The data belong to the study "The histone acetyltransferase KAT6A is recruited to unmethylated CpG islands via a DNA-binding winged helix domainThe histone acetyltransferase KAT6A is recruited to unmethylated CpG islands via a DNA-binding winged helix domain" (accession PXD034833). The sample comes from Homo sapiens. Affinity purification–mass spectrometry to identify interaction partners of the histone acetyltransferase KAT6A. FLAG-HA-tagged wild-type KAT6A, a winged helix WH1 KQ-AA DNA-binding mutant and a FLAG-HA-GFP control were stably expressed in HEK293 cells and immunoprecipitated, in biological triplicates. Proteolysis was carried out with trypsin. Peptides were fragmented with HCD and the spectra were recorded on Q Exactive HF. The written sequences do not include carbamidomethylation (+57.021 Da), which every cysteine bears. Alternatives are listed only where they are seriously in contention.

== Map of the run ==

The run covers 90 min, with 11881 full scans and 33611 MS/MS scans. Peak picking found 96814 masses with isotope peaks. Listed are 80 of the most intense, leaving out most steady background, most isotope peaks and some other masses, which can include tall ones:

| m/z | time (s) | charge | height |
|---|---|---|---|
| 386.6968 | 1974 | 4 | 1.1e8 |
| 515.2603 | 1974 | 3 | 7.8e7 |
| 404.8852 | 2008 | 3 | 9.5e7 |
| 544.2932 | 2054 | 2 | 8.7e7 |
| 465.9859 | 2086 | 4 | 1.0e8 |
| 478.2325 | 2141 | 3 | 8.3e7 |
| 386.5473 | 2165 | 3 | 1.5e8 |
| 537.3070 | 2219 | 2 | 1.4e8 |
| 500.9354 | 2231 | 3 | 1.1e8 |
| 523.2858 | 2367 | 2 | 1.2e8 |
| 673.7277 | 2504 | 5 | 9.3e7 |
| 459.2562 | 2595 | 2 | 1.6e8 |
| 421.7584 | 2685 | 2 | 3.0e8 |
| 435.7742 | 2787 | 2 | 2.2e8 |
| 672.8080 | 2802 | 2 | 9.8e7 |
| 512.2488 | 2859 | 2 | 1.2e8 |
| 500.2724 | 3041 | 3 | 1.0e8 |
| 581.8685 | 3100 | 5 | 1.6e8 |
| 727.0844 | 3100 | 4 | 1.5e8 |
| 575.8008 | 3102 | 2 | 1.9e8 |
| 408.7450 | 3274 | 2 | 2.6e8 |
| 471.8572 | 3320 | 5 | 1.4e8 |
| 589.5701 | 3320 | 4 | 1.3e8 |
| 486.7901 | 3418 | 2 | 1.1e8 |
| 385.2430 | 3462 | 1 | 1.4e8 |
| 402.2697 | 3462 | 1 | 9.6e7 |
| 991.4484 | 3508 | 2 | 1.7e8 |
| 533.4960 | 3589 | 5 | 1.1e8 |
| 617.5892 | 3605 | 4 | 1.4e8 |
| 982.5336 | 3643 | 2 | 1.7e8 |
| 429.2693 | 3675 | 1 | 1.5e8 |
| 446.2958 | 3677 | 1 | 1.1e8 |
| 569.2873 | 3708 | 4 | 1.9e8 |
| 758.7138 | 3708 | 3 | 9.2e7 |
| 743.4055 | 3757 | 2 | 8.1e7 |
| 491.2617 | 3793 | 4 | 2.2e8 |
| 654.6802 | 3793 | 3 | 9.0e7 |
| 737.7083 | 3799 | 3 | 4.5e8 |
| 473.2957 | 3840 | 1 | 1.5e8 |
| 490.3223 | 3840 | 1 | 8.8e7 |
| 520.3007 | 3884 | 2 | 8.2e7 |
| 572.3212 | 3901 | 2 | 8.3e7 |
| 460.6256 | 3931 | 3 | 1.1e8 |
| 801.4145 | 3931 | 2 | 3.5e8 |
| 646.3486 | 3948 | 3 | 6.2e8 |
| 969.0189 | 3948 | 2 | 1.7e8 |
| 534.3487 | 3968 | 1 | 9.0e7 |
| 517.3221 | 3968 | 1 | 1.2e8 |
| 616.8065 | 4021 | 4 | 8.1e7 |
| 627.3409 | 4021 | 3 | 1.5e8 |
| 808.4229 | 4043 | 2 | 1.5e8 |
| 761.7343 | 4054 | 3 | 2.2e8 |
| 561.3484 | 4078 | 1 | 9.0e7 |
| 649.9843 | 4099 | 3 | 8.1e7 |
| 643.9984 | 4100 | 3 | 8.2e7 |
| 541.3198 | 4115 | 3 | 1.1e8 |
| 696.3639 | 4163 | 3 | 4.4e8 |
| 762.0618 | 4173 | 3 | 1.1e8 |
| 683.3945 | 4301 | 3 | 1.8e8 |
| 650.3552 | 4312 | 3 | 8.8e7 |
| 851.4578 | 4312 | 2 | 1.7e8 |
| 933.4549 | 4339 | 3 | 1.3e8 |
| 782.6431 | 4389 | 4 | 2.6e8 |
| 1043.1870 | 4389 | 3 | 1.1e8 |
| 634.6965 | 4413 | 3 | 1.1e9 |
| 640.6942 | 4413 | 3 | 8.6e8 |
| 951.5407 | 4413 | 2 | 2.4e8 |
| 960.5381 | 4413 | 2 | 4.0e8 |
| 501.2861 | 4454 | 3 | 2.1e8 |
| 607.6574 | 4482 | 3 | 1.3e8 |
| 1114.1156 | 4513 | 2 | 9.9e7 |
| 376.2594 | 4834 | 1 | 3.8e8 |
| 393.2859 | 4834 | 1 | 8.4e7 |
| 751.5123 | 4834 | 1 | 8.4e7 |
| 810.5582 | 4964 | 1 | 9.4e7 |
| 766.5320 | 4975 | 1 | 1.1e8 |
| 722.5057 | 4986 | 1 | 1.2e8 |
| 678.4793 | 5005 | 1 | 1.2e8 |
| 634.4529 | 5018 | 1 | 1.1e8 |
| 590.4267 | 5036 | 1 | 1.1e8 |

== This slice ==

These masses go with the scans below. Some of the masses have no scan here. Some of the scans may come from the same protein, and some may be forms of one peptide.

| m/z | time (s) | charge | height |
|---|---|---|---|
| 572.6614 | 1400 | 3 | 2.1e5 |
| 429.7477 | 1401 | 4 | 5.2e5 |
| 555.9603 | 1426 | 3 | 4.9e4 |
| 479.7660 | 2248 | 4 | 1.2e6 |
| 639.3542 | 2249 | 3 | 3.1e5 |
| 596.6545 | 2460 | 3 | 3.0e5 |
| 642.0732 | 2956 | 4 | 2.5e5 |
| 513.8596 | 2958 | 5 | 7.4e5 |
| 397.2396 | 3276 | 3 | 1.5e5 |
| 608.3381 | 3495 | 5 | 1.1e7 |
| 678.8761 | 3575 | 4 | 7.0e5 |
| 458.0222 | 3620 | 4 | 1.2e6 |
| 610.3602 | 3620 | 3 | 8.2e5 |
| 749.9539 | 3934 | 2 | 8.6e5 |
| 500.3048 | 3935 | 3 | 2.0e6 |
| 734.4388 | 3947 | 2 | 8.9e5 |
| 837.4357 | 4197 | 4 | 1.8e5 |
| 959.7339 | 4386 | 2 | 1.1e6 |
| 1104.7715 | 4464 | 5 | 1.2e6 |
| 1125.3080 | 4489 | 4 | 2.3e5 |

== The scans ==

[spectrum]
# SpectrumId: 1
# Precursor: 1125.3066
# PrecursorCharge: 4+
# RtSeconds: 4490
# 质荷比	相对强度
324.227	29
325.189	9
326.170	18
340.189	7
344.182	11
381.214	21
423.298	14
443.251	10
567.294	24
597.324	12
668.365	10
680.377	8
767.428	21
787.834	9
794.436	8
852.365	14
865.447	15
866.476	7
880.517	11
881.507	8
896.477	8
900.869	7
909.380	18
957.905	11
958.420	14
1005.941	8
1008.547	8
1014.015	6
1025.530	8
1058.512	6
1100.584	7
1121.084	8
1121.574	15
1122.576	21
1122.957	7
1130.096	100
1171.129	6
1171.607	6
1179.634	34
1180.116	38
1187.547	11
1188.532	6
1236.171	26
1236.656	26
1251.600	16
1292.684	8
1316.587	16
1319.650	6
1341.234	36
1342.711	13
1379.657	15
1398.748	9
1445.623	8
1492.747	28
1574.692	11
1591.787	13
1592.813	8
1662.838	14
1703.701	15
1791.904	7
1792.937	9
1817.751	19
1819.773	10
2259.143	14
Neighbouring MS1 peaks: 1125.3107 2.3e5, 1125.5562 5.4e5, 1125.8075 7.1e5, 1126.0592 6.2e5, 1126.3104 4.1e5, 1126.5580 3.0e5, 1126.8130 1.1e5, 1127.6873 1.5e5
First choice: LTEVQDDKEEEEEENPLLVPLEEKAVLQEEQANLWFSK
Estimated probability: 99%
From: pre-rRNA 2'-O-ribose RNA methyltransferase FTSJ3 (FTSJ3, Q8IY81)
Peak labels: 324.227 -> int(PLL), 325.189 -> int(NPL), 326.170 -> b(3)-H2O, 340.189 -> int(PLE), 344.182 -> b(3), 381.214 -> y(3), 423.298 -> int(PLLV), 443.251 -> b(4), 567.294 -> y(4), 597.324 -> int(PLEEK), 668.365 -> int(PLEEKA), 680.377 -> y(5), 787.834 -> b(13)^2, 852.365 -> b(14)^2, 865.447 -> y(7), 900.869 -> b(15)-NH3^2, 909.380 -> b(15)^2, 957.905 -> b(16)^2, 1005.941 -> b(17)-NH3^2, 1058.512 -> b(9), 1121.084 -> y(19)-H2O^2, 1121.574 -> y(19)-NH3^2, 1122.576 -> y(9), 1130.096 -> y(19)^2, 1171.129 -> y(20)-NH3^2, 1179.634 -> y(20)^2, 1187.547 -> b(10), 1236.171 -> y(21)^2, 1251.600 -> y(10), 1292.684 -> y(22)^2, 1316.587 -> b(11), 1341.234 -> y(23)^2, 1379.657 -> y(11), 1445.623 -> b(12), 1492.747 -> y(12), 1574.692 -> b(13), 1591.787 -> y(13), 1662.838 -> y(14), 1703.701 -> b(14), 1817.751 -> b(15), 2259.143 -> y(19)

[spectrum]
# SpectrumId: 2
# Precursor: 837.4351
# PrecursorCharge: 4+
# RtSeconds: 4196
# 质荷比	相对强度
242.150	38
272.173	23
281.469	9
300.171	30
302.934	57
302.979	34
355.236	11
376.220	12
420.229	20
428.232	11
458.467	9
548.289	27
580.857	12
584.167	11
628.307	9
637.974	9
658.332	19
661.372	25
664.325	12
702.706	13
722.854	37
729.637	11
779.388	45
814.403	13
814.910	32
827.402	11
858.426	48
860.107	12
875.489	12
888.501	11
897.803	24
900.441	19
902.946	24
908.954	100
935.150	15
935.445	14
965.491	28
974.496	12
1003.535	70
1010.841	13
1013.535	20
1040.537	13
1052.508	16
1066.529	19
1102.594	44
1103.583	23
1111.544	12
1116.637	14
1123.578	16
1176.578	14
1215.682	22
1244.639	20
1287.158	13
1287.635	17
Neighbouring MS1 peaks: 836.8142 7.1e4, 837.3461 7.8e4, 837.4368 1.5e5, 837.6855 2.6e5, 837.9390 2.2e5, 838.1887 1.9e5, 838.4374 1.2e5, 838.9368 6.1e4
First choice: LWQTTEEIPKRETYCPVIVDNLIQLCK
Estimated probability: 90%
From: Large ribosomal subunit protein mL37 (MRPL37, Q9BZE1)
Peak labels: 272.173 -> a(2), 300.171 -> b(2), 355.236 -> int(LIQ), 420.229 -> y(3), 428.232 -> b(3), 548.289 -> y(4), 661.372 -> y(5), 858.426 -> b(21)^3, 888.501 -> y(7), 974.496 -> y(16)-NH3^2, 1003.535 -> y(8), 1066.529 -> b(17)^2, 1102.594 -> y(9), 1215.682 -> y(10), 1287.158 -> b(21)^2

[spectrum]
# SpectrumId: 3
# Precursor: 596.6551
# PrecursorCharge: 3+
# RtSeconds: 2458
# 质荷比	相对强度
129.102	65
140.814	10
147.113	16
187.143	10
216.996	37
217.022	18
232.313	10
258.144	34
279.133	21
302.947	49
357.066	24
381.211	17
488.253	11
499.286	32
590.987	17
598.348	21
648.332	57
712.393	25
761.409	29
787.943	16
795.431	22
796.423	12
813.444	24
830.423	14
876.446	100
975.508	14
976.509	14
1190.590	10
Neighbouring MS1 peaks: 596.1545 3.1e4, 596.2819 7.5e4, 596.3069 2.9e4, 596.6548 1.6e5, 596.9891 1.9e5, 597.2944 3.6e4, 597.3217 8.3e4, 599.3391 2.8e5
First choice: KAEAVVNTVDISEREK
Estimated probability: 99%
From: pre-rRNA 2'-O-ribose RNA methyltransferase FTSJ3 (FTSJ3, Q8IY81)
Peak labels: 129.102 -> y(1)-H2O, 147.113 -> y(1), 258.144 -> y(2)-H2O, 381.211 -> y(6)^2, 488.253 -> y(8)^2, 499.286 -> b(5), 590.987 -> p-NH3^3, 598.348 -> b(6), 648.332 -> y(5), 712.393 -> b(7), 761.409 -> y(6), 795.431 -> b(8)-H2O, 796.423 -> b(8)-NH3, 813.444 -> b(8), 830.423 -> y(15)^2, 876.446 -> y(7), 975.508 -> y(8), 976.509 -> y(8) M+1, 1190.590 -> y(10)

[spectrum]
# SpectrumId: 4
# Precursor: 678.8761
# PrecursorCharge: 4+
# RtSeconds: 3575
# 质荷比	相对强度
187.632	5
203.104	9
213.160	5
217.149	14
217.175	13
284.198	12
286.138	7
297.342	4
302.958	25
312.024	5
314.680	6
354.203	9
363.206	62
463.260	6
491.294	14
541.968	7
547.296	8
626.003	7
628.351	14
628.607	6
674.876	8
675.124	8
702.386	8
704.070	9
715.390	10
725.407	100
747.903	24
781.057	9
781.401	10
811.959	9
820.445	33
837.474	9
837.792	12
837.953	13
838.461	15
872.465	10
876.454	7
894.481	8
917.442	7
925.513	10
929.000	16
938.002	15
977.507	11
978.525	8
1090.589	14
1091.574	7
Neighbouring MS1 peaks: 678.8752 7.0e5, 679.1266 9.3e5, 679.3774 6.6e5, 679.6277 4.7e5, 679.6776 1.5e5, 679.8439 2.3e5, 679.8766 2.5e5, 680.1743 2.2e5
First choice: TTTGNKVFGALKGAVDGGLSIPHSTKR
Estimated probability: 90%
From: Large ribosomal subunit protein uL18 (RPL5, P46777)
Peak labels: 203.104 -> b(2), 286.138 -> b(3)-H2O, 314.680 -> y(5)^2, 354.203 -> y(6)-H2O^2, 363.206 -> y(6)^2, 463.260 -> y(8)^2, 491.294 -> y(4), 628.351 -> y(5), 674.876 -> y(13)-H2O^2, 702.386 -> b(7), 704.070 -> y(21)^3, 725.407 -> y(6), 747.903 -> y(15)^2, 811.959 -> y(16)^2, 837.474 -> y(25)^3, 837.953 -> b(18)^2, 838.461 -> b(18)^2 M+1, 894.481 -> b(19)^2, 925.513 -> y(8), 929.000 -> b(20)-H2O^2, 938.002 -> b(20)^2, 977.507 -> b(10), 1090.589 -> b(11)

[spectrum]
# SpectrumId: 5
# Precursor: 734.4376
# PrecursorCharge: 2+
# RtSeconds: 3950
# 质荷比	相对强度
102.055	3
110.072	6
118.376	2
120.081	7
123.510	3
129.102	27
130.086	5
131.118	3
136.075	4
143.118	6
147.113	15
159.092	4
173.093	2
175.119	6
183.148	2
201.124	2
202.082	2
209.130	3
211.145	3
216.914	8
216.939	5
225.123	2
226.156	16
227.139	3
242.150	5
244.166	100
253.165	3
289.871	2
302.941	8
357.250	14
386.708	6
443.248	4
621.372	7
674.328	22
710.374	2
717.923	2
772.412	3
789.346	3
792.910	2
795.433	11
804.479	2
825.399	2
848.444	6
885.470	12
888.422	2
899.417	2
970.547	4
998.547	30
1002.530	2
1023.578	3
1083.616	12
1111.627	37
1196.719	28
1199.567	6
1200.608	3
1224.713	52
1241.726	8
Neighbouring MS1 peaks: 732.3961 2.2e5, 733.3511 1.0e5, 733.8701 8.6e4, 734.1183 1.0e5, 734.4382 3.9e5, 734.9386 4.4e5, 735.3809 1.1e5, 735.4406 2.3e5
First choice: (+42.01)-AIPGRQYGLILPK
Estimated probability: 99%
From: Nuclear speckle splicing regulatory protein 1 (NSRP1, Q9H0G5)
Peak labels: 129.102 -> y(1)-H2O, 130.086 -> y(1)-NH3, 136.075 -> imm Y, 147.113 -> y(1), 183.148 -> int(IP-CO), 209.130 -> b(2)-H2O, 211.145 -> int(IP), 226.156 -> y(2)-H2O, 227.139 -> b(2), 244.166 -> y(2), 357.250 -> y(3), 621.372 -> y(11)^2, 970.547 -> a(9), 998.547 -> b(9), 1111.627 -> b(10), 1196.719 -> a(11), 1224.713 -> b(11), 1241.726 -> y(11)

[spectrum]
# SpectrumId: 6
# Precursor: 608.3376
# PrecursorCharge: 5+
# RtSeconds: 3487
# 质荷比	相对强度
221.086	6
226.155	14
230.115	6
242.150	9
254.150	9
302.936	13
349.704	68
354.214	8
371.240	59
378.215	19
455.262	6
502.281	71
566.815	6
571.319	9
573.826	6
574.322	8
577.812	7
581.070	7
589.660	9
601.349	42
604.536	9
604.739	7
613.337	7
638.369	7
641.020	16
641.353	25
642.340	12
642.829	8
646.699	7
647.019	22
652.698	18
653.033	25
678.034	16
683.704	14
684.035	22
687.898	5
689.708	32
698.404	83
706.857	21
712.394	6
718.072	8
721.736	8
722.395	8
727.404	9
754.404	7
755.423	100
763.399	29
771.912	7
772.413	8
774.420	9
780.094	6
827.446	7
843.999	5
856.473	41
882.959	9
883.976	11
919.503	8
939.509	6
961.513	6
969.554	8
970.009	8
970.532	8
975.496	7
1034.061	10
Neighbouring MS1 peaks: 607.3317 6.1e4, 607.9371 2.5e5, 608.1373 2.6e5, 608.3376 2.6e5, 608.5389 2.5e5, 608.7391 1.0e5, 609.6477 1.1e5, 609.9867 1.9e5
First choice: TLSFLAYIIRIYQELVTKYSQQMVK as its M+2 isotope
Estimated probability: 20%
Alternative assignments: TLSFLAYIIRIYQELVTKYSQ(+0.98)QMVK as its M+1 isotope (5%); TLSFLAYIIRIYQELVTKYSQQ(+0.98)MVK as its M+1 isotope (5%); anything else (70%)
Either deamidation, or the instrument picked a heavier isotope.
From: Transformation/transcription domain-associated protein (TRRAP, Q9Y4A5), if the peptide is right
Peak labels under the best match: 604.536 -> p-NH3^5, 604.739 -> p-NH3^5 M+1, 727.404 -> y(12)^2, 856.473 -> b(14)^2

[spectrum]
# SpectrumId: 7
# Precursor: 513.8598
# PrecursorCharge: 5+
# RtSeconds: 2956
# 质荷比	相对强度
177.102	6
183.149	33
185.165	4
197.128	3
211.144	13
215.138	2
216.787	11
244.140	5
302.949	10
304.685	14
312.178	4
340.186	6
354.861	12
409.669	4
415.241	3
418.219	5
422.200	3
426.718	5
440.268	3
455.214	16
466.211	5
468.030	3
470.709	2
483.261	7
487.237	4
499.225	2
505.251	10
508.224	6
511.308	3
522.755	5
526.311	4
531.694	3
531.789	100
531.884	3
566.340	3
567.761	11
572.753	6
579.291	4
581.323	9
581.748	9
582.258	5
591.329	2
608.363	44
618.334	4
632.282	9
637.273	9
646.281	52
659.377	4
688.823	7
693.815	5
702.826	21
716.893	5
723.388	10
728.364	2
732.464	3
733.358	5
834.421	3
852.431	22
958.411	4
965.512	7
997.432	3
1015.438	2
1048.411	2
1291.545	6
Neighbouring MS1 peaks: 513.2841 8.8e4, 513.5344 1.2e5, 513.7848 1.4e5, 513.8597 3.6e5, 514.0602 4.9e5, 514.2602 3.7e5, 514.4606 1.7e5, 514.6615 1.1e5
First choice: SRGPKSDDDGFEIVPIEDPAKHR
Estimated probability: 99%
From: pre-rRNA 2'-O-ribose RNA methyltransferase FTSJ3 (FTSJ3, Q8IY81)
Peak labels: 183.149 -> int(PI-CO), 197.128 -> int(VP), 211.144 -> int(PI), 244.140 -> b(2), 304.685 -> y(5)^2, 312.178 -> y(2), 340.186 -> int(PIE), 354.861 -> y(9)^3, 422.200 -> b(8)^2, 426.718 -> y(7)^2, 440.268 -> y(3), 455.214 -> int(PIED), 470.709 -> b(9)-H2O^2, 483.261 -> y(8)^2, 499.225 -> b(10)-H2O^2, 508.224 -> b(10)^2, 511.308 -> y(4), 526.311 -> b(5), 531.789 -> y(9)^2, 572.753 -> b(11)-H2O^2, 581.323 -> y(10)^2, 591.329 -> y(5)-NH3, 608.363 -> y(5), 637.273 -> b(12)-H2O^2, 646.281 -> b(12)^2, 693.815 -> b(13)-H2O^2, 702.826 -> b(13)^2, 723.388 -> y(6), 728.364 -> b(7), 834.421 -> y(7)-H2O, 852.431 -> y(7), 958.411 -> b(9), 965.512 -> y(8), 997.432 -> b(10)-H2O, 1015.438 -> b(10), 1291.545 -> b(12)

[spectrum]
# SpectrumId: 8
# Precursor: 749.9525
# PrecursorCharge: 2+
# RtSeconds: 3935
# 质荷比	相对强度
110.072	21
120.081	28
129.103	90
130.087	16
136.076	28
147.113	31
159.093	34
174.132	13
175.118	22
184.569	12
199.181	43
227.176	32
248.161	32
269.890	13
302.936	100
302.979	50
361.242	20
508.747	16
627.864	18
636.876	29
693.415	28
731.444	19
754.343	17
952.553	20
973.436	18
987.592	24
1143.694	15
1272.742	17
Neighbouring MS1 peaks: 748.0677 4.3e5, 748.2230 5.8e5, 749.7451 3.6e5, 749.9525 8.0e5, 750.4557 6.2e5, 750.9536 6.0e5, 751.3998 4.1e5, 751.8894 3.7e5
First choice: LLEGVKQALWLTK
Estimated probability: 99%
From: Large ribosomal subunit protein mL37 (MRPL37, Q9BZE1)
Peak labels: 129.103 -> y(1)-H2O, 130.087 -> y(1)-NH3, 147.113 -> y(1), 159.093 -> imm W, 199.181 -> a(2), 227.176 -> b(2), 248.161 -> y(2), 361.242 -> y(3), 627.864 -> y(11)-H2O^2, 636.876 -> y(11)^2, 693.415 -> y(12)^2, 731.444 -> y(6), 987.592 -> y(8), 1143.694 -> y(10), 1272.742 -> y(11)

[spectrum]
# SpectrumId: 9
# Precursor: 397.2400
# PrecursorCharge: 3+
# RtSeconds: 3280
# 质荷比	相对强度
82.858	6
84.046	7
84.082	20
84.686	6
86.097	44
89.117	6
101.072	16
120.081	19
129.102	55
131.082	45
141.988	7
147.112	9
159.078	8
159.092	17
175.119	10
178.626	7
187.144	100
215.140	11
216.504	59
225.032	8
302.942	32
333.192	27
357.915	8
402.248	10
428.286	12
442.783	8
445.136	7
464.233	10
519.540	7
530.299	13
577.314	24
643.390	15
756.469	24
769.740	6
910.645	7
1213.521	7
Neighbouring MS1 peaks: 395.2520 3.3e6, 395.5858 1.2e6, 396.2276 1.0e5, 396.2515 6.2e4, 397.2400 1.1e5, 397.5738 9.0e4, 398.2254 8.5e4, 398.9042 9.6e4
First choice: SAFKLIQLNR
Estimated probability: 99%
From: pre-rRNA 2'-O-ribose RNA methyltransferase FTSJ3 (FTSJ3, Q8IY81)
Peak labels: 84.046 -> imm Q-NH3, 84.082 -> imm K-NH3, 86.097 -> imm L/I, 101.072 -> imm Q, 120.081 -> imm F, 131.082 -> a(2), 159.078 -> b(2), 175.119 -> y(1), 402.248 -> y(3), 442.783 -> y(7)^2, 530.299 -> y(4), 643.390 -> y(5), 756.469 -> y(6)

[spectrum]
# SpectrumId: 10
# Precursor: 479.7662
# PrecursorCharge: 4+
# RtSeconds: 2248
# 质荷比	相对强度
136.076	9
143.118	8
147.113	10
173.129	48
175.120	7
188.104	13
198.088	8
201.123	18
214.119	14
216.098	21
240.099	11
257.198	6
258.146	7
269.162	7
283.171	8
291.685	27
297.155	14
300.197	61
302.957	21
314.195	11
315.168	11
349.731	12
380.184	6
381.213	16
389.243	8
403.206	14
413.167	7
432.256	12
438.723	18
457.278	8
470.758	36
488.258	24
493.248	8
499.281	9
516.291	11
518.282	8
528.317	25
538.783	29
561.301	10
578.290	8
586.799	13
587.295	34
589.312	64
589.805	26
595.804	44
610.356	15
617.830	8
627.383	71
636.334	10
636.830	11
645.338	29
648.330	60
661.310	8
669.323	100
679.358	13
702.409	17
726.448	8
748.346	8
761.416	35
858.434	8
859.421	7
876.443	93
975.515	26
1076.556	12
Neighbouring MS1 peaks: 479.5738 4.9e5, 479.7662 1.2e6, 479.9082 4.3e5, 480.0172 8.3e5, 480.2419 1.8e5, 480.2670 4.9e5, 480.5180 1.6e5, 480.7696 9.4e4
Compared with scan 3, this peptide measures about 128.09 Da heavier. Shared peaks include scan 3's y(1), y(5), y(6), y(6)^2, y(7), y(8) and y(8)^2. Shifted by that mass: scan 3's b(5) to 627.383 (b(6) here), b(6) to 726.448 (b(7) here).
First choice: KKAEAVVNTVDISEREK
Estimated probability: 99%
From: pre-rRNA 2'-O-ribose RNA methyltransferase FTSJ3 (FTSJ3, Q8IY81)
Peak labels: 147.113 -> y(1), 173.129 -> int(TV-CO), 188.104 -> int(NT-CO), 198.088 -> int(NT-H2O), 201.123 -> int(TV), 214.119 -> int(VN), 216.098 -> int(NT), 257.198 -> b(2), 258.146 -> y(2)-H2O, 297.155 -> int(VNT-H2O), 314.195 -> b(6)^2, 315.168 -> int(VNT), 381.213 -> y(6)^2, 432.256 -> y(3), 438.723 -> y(7)^2, 457.278 -> b(4), 488.258 -> y(8)^2, 528.317 -> b(5), 538.783 -> y(9)^2, 561.301 -> y(4), 586.799 -> y(10)-H2O^2, 587.295 -> y(10)-NH3^2, 595.804 -> y(10)^2, 610.356 -> b(6)-NH3, 627.383 -> b(6), 636.334 -> y(11)-H2O^2, 636.830 -> y(11)-NH3^2, 645.338 -> y(11)^2, 648.330 -> y(5), 726.448 -> b(7), 761.416 -> y(6), 858.434 -> y(7)-H2O, 859.421 -> y(7)-NH3, 876.443 -> y(7), 975.515 -> y(8), 1076.556 -> y(9)

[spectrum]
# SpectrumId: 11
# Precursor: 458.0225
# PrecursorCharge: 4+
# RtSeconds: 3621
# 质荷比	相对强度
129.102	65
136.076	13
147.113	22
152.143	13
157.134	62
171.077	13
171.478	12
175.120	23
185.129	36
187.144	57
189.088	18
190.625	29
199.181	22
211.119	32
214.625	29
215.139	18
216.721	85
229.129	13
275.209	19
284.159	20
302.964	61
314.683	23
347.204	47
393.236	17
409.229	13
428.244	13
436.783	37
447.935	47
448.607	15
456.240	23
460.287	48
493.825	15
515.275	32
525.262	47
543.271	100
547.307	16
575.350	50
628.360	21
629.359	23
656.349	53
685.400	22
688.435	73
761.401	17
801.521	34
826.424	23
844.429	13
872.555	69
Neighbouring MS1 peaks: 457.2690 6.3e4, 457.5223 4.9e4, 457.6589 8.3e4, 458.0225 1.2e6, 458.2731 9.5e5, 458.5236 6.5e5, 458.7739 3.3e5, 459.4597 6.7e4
First choice: ARPMSLSTIAILNSVKK
Estimated probability: 99%
From: Condensin-2 complex subunit D3 (NCAPD3, P42695)
Peak labels: 129.102 -> y(1)-H2O, 147.113 -> y(1), 211.119 -> b(2)-NH3, 275.209 -> y(2), 428.244 -> a(4), 436.783 -> y(8)^2, 456.240 -> b(4), 515.275 -> a(5), 525.262 -> b(5)-H2O, 543.271 -> b(5), 575.350 -> y(5), 628.360 -> a(6), 656.349 -> b(6), 688.435 -> y(6), 801.521 -> y(7), 826.424 -> b(8)-H2O, 844.429 -> b(8), 872.555 -> y(8)

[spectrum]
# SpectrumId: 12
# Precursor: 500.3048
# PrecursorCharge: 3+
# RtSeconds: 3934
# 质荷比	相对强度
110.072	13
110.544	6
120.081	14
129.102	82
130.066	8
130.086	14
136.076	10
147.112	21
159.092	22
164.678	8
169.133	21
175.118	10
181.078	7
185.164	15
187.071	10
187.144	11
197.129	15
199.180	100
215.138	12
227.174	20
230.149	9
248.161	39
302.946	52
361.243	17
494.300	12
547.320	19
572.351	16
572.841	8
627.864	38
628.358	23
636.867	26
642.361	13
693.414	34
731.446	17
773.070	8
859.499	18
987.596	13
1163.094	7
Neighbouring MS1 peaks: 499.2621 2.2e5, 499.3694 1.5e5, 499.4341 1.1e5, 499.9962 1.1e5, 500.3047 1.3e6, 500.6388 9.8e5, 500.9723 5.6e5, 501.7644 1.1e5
Same neutral mass as scan 8, in a different charge state and at about the same time. Shared peaks include that scan's b(2), y(1), y(2), y(3), y(6), y(8), y(11)^2 and y(12)^2.
First choice: LLEGVKQALWLTK
Estimated probability: 99%
From: Large ribosomal subunit protein mL37 (MRPL37, Q9BZE1)
Peak labels: 129.102 -> y(1)-H2O, 130.086 -> y(1)-NH3, 147.112 -> y(1), 159.092 -> imm W, 187.071 -> int(EG), 187.144 -> int(LT-CO), 197.129 -> int(LT-H2O), 199.180 -> a(2), 215.138 -> int(LT), 227.174 -> b(2), 230.149 -> y(2)-H2O, 248.161 -> y(2), 361.243 -> y(3), 494.300 -> y(8)^2, 547.320 -> y(4), 572.351 -> y(10)^2, 627.864 -> y(11)-H2O^2, 628.358 -> y(11)-NH3^2, 636.867 -> y(11)^2, 693.414 -> y(12)^2, 731.446 -> y(6), 859.499 -> y(7), 987.596 -> y(8)

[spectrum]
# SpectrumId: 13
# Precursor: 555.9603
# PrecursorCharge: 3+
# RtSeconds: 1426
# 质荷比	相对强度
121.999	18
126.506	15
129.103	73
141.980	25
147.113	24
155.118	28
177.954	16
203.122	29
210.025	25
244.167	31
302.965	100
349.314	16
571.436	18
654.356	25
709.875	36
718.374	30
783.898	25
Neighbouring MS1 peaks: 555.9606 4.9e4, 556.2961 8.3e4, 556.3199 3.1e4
First choice: unassigned

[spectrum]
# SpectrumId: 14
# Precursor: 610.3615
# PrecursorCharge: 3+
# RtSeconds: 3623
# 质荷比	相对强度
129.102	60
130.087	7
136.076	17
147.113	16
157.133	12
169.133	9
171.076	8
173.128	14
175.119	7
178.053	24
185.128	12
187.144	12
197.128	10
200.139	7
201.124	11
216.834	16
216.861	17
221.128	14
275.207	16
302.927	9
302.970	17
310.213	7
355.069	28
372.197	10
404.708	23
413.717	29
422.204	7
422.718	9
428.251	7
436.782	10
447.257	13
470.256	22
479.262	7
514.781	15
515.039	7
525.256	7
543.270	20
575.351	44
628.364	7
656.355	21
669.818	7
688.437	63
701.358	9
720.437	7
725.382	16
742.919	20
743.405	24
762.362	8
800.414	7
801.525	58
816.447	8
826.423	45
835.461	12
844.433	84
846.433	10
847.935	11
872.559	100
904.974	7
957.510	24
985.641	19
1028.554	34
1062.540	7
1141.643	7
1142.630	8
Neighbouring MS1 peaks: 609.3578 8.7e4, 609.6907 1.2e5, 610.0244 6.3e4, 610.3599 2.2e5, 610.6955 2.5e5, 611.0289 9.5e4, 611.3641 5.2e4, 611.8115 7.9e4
The same neutral mass as scan 11, in a different charge state and at about the same time. Recurring here: scan 11's b(8), y(1), y(2), y(5), y(6), y(7), y(8) and y(8)^2.
First choice: ARPMSLSTIAILNSVKK
Estimated probability: 99%
From: Condensin-2 complex subunit D3 (NCAPD3, P42695)
Peak labels: 129.102 -> y(1)-H2O, 130.087 -> y(1)-NH3, 147.113 -> y(1), 157.133 -> int(IA-CO), 173.128 -> int(SL-CO), 185.128 -> int(IA), 201.124 -> int(SL), 275.207 -> y(2), 372.197 -> b(7)^2, 413.717 -> b(8)-H2O^2, 422.718 -> b(8)^2, 428.251 -> int(ILNS), 436.782 -> y(8)^2, 470.256 -> b(9)-H2O^2, 479.262 -> b(9)^2, 514.781 -> b(10)^2, 525.256 -> b(5)-H2O, 543.270 -> b(5), 575.351 -> y(5), 628.364 -> a(6), 656.355 -> b(6), 688.437 -> y(6), 725.382 -> b(7)-H2O, 801.525 -> y(7), 826.423 -> b(8)-H2O, 844.433 -> b(8), 872.559 -> y(8), 957.510 -> b(9), 985.641 -> y(9), 1028.554 -> b(10), 1141.643 -> b(11)

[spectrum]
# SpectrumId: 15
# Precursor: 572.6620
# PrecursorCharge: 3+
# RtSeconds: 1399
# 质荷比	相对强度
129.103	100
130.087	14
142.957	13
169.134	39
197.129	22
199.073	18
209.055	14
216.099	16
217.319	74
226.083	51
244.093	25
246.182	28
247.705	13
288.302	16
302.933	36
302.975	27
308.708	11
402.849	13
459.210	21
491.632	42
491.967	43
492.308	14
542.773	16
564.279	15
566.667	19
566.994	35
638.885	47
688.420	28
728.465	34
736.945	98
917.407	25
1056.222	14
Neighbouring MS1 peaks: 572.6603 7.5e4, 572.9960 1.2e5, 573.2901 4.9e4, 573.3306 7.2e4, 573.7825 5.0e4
First choice: ENPVYEKKPKKEVK
Estimated probability: 90%
From: Large ribosomal subunit protein uL18 (RPL5, P46777)
Peak labels: 129.103 -> y(1)-H2O, 130.087 -> y(1)-NH3, 169.134 -> int(PV-CO), 197.129 -> int(PV), 216.099 -> a(2), 226.083 -> b(2)-H2O, 244.093 -> b(2), 246.182 -> y(2), 491.632 -> y(12)^3, 491.967 -> y(12)^3 M+1, 638.885 -> y(10)^2, 688.420 -> y(11)^2, 728.465 -> y(6), 736.945 -> y(12)^2

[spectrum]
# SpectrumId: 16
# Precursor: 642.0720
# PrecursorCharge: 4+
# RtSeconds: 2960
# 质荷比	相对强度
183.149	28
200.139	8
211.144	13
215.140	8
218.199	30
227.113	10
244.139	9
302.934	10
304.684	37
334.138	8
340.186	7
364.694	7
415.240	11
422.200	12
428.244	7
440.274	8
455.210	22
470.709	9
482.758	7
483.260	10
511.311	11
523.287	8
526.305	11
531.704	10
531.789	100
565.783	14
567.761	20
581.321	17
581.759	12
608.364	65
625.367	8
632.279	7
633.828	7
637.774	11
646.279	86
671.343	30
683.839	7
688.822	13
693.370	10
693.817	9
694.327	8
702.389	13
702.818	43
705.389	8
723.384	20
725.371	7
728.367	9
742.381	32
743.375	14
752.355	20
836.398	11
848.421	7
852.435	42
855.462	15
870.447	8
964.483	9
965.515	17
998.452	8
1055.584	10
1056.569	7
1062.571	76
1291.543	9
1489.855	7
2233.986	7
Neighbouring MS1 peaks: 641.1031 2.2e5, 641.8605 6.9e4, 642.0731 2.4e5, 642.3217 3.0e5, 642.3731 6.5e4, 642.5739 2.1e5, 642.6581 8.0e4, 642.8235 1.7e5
The same neutral mass as scan 7, in a different charge state and at about the same time. The peaks in common include scan 7's y(5), y(5)^2, y(6), y(7), y(8), y(8)^2, y(9)^2 and y(10)^2.
First choice: SRGPKSDDDGFEIVPIEDPAKHR
Estimated probability: 99%
From: pre-rRNA 2'-O-ribose RNA methyltransferase FTSJ3 (FTSJ3, Q8IY81)
Peak labels: 183.149 -> int(PI-CO), 200.139 -> int(AK), 211.144 -> int(PI), 227.113 -> b(2)-NH3, 244.139 -> b(2), 304.684 -> y(5)^2, 334.138 -> int(GFE), 340.186 -> int(PIE), 364.694 -> b(7)^2, 422.200 -> b(8)^2, 440.274 -> y(3), 455.210 -> int(PIED), 470.709 -> b(9)-H2O^2, 483.260 -> y(8)^2, 511.311 -> y(4), 526.305 -> b(5), 531.789 -> y(9)^2, 581.321 -> y(10)^2, 581.759 -> b(11)^2, 608.364 -> y(5), 637.774 -> b(12)-NH3^2, 646.279 -> b(12)^2, 693.370 -> y(12)-H2O^2, 693.817 -> b(13)-H2O^2, 702.389 -> y(12)^2, 702.818 -> b(13)^2, 705.389 -> y(6)-H2O, 723.384 -> y(6), 728.367 -> b(7), 752.355 -> b(14)^2, 848.421 -> b(16)-H2O^2, 852.435 -> y(7), 965.515 -> y(8), 1062.571 -> y(9), 1291.543 -> b(12)

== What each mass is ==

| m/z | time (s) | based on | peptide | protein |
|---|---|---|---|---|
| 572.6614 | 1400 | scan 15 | ENPVYEKKPKKEVK | RPL5 |
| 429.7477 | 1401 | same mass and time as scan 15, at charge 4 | ENPVYEKKPKKEVK | RPL5 |
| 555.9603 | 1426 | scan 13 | not assigned | - |
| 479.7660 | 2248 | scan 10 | KKAEAVVNTVDISEREK | FTSJ3 |
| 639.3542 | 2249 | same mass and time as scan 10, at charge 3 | KKAEAVVNTVDISEREK | FTSJ3 |
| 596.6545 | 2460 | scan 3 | KAEAVVNTVDISEREK | FTSJ3 |
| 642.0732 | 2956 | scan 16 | SRGPKSDDDGFEIVPIEDPAKHR | FTSJ3 |
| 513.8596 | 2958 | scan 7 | SRGPKSDDDGFEIVPIEDPAKHR | FTSJ3 |
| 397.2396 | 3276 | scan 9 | SAFKLIQLNR | FTSJ3 |
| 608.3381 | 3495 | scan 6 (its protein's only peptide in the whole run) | TLSFLAYIIRIYQELVTKYSQQMVK as its M+2 isotope (only a guess) | TRRAP, if the peptide is right (rests on one peptide) |
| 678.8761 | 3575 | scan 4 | TTTGNKVFGALKGAVDGGLSIPHSTKR | RPL5 |
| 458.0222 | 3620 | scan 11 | ARPMSLSTIAILNSVKK | NCAPD3 |
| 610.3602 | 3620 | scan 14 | ARPMSLSTIAILNSVKK | NCAPD3 |
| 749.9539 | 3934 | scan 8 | LLEGVKQALWLTK | MRPL37 |
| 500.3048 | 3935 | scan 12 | LLEGVKQALWLTK | MRPL37 |
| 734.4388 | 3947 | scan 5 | (+42.01)-AIPGRQYGLILPK | NSRP1 |
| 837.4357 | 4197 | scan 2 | LWQTTEEIPKRETYCPVIVDNLIQLCK | MRPL37 |
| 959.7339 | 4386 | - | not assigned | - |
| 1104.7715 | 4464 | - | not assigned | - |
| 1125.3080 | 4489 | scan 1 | LTEVQDDKEEEEEENPLLVPLEEKAVLQEEQANLWFSK | FTSJ3 |

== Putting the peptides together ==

- Scans 1, 3, 7, 9, 10 and 16: 5 peptides of pre-rRNA 2'-O-ribose RNA methyltransferase FTSJ3 (FTSJ3, Q8IY81). These scans cover residues 28-37, 495-532, 639-661 and 762-778 of its 847 residues.
- Scans 2, 8 and 12: 2 peptides of Large ribosomal subunit protein mL37 (MRPL37, Q9BZE1). These scans cover residues 113-125 and 163-189 of its 423 residues.
- Scans 4 and 15: 2 peptides of Large ribosomal subunit protein uL18 (RPL5, P46777). These scans cover residues 153-179 and 249-262 of its 297 residues.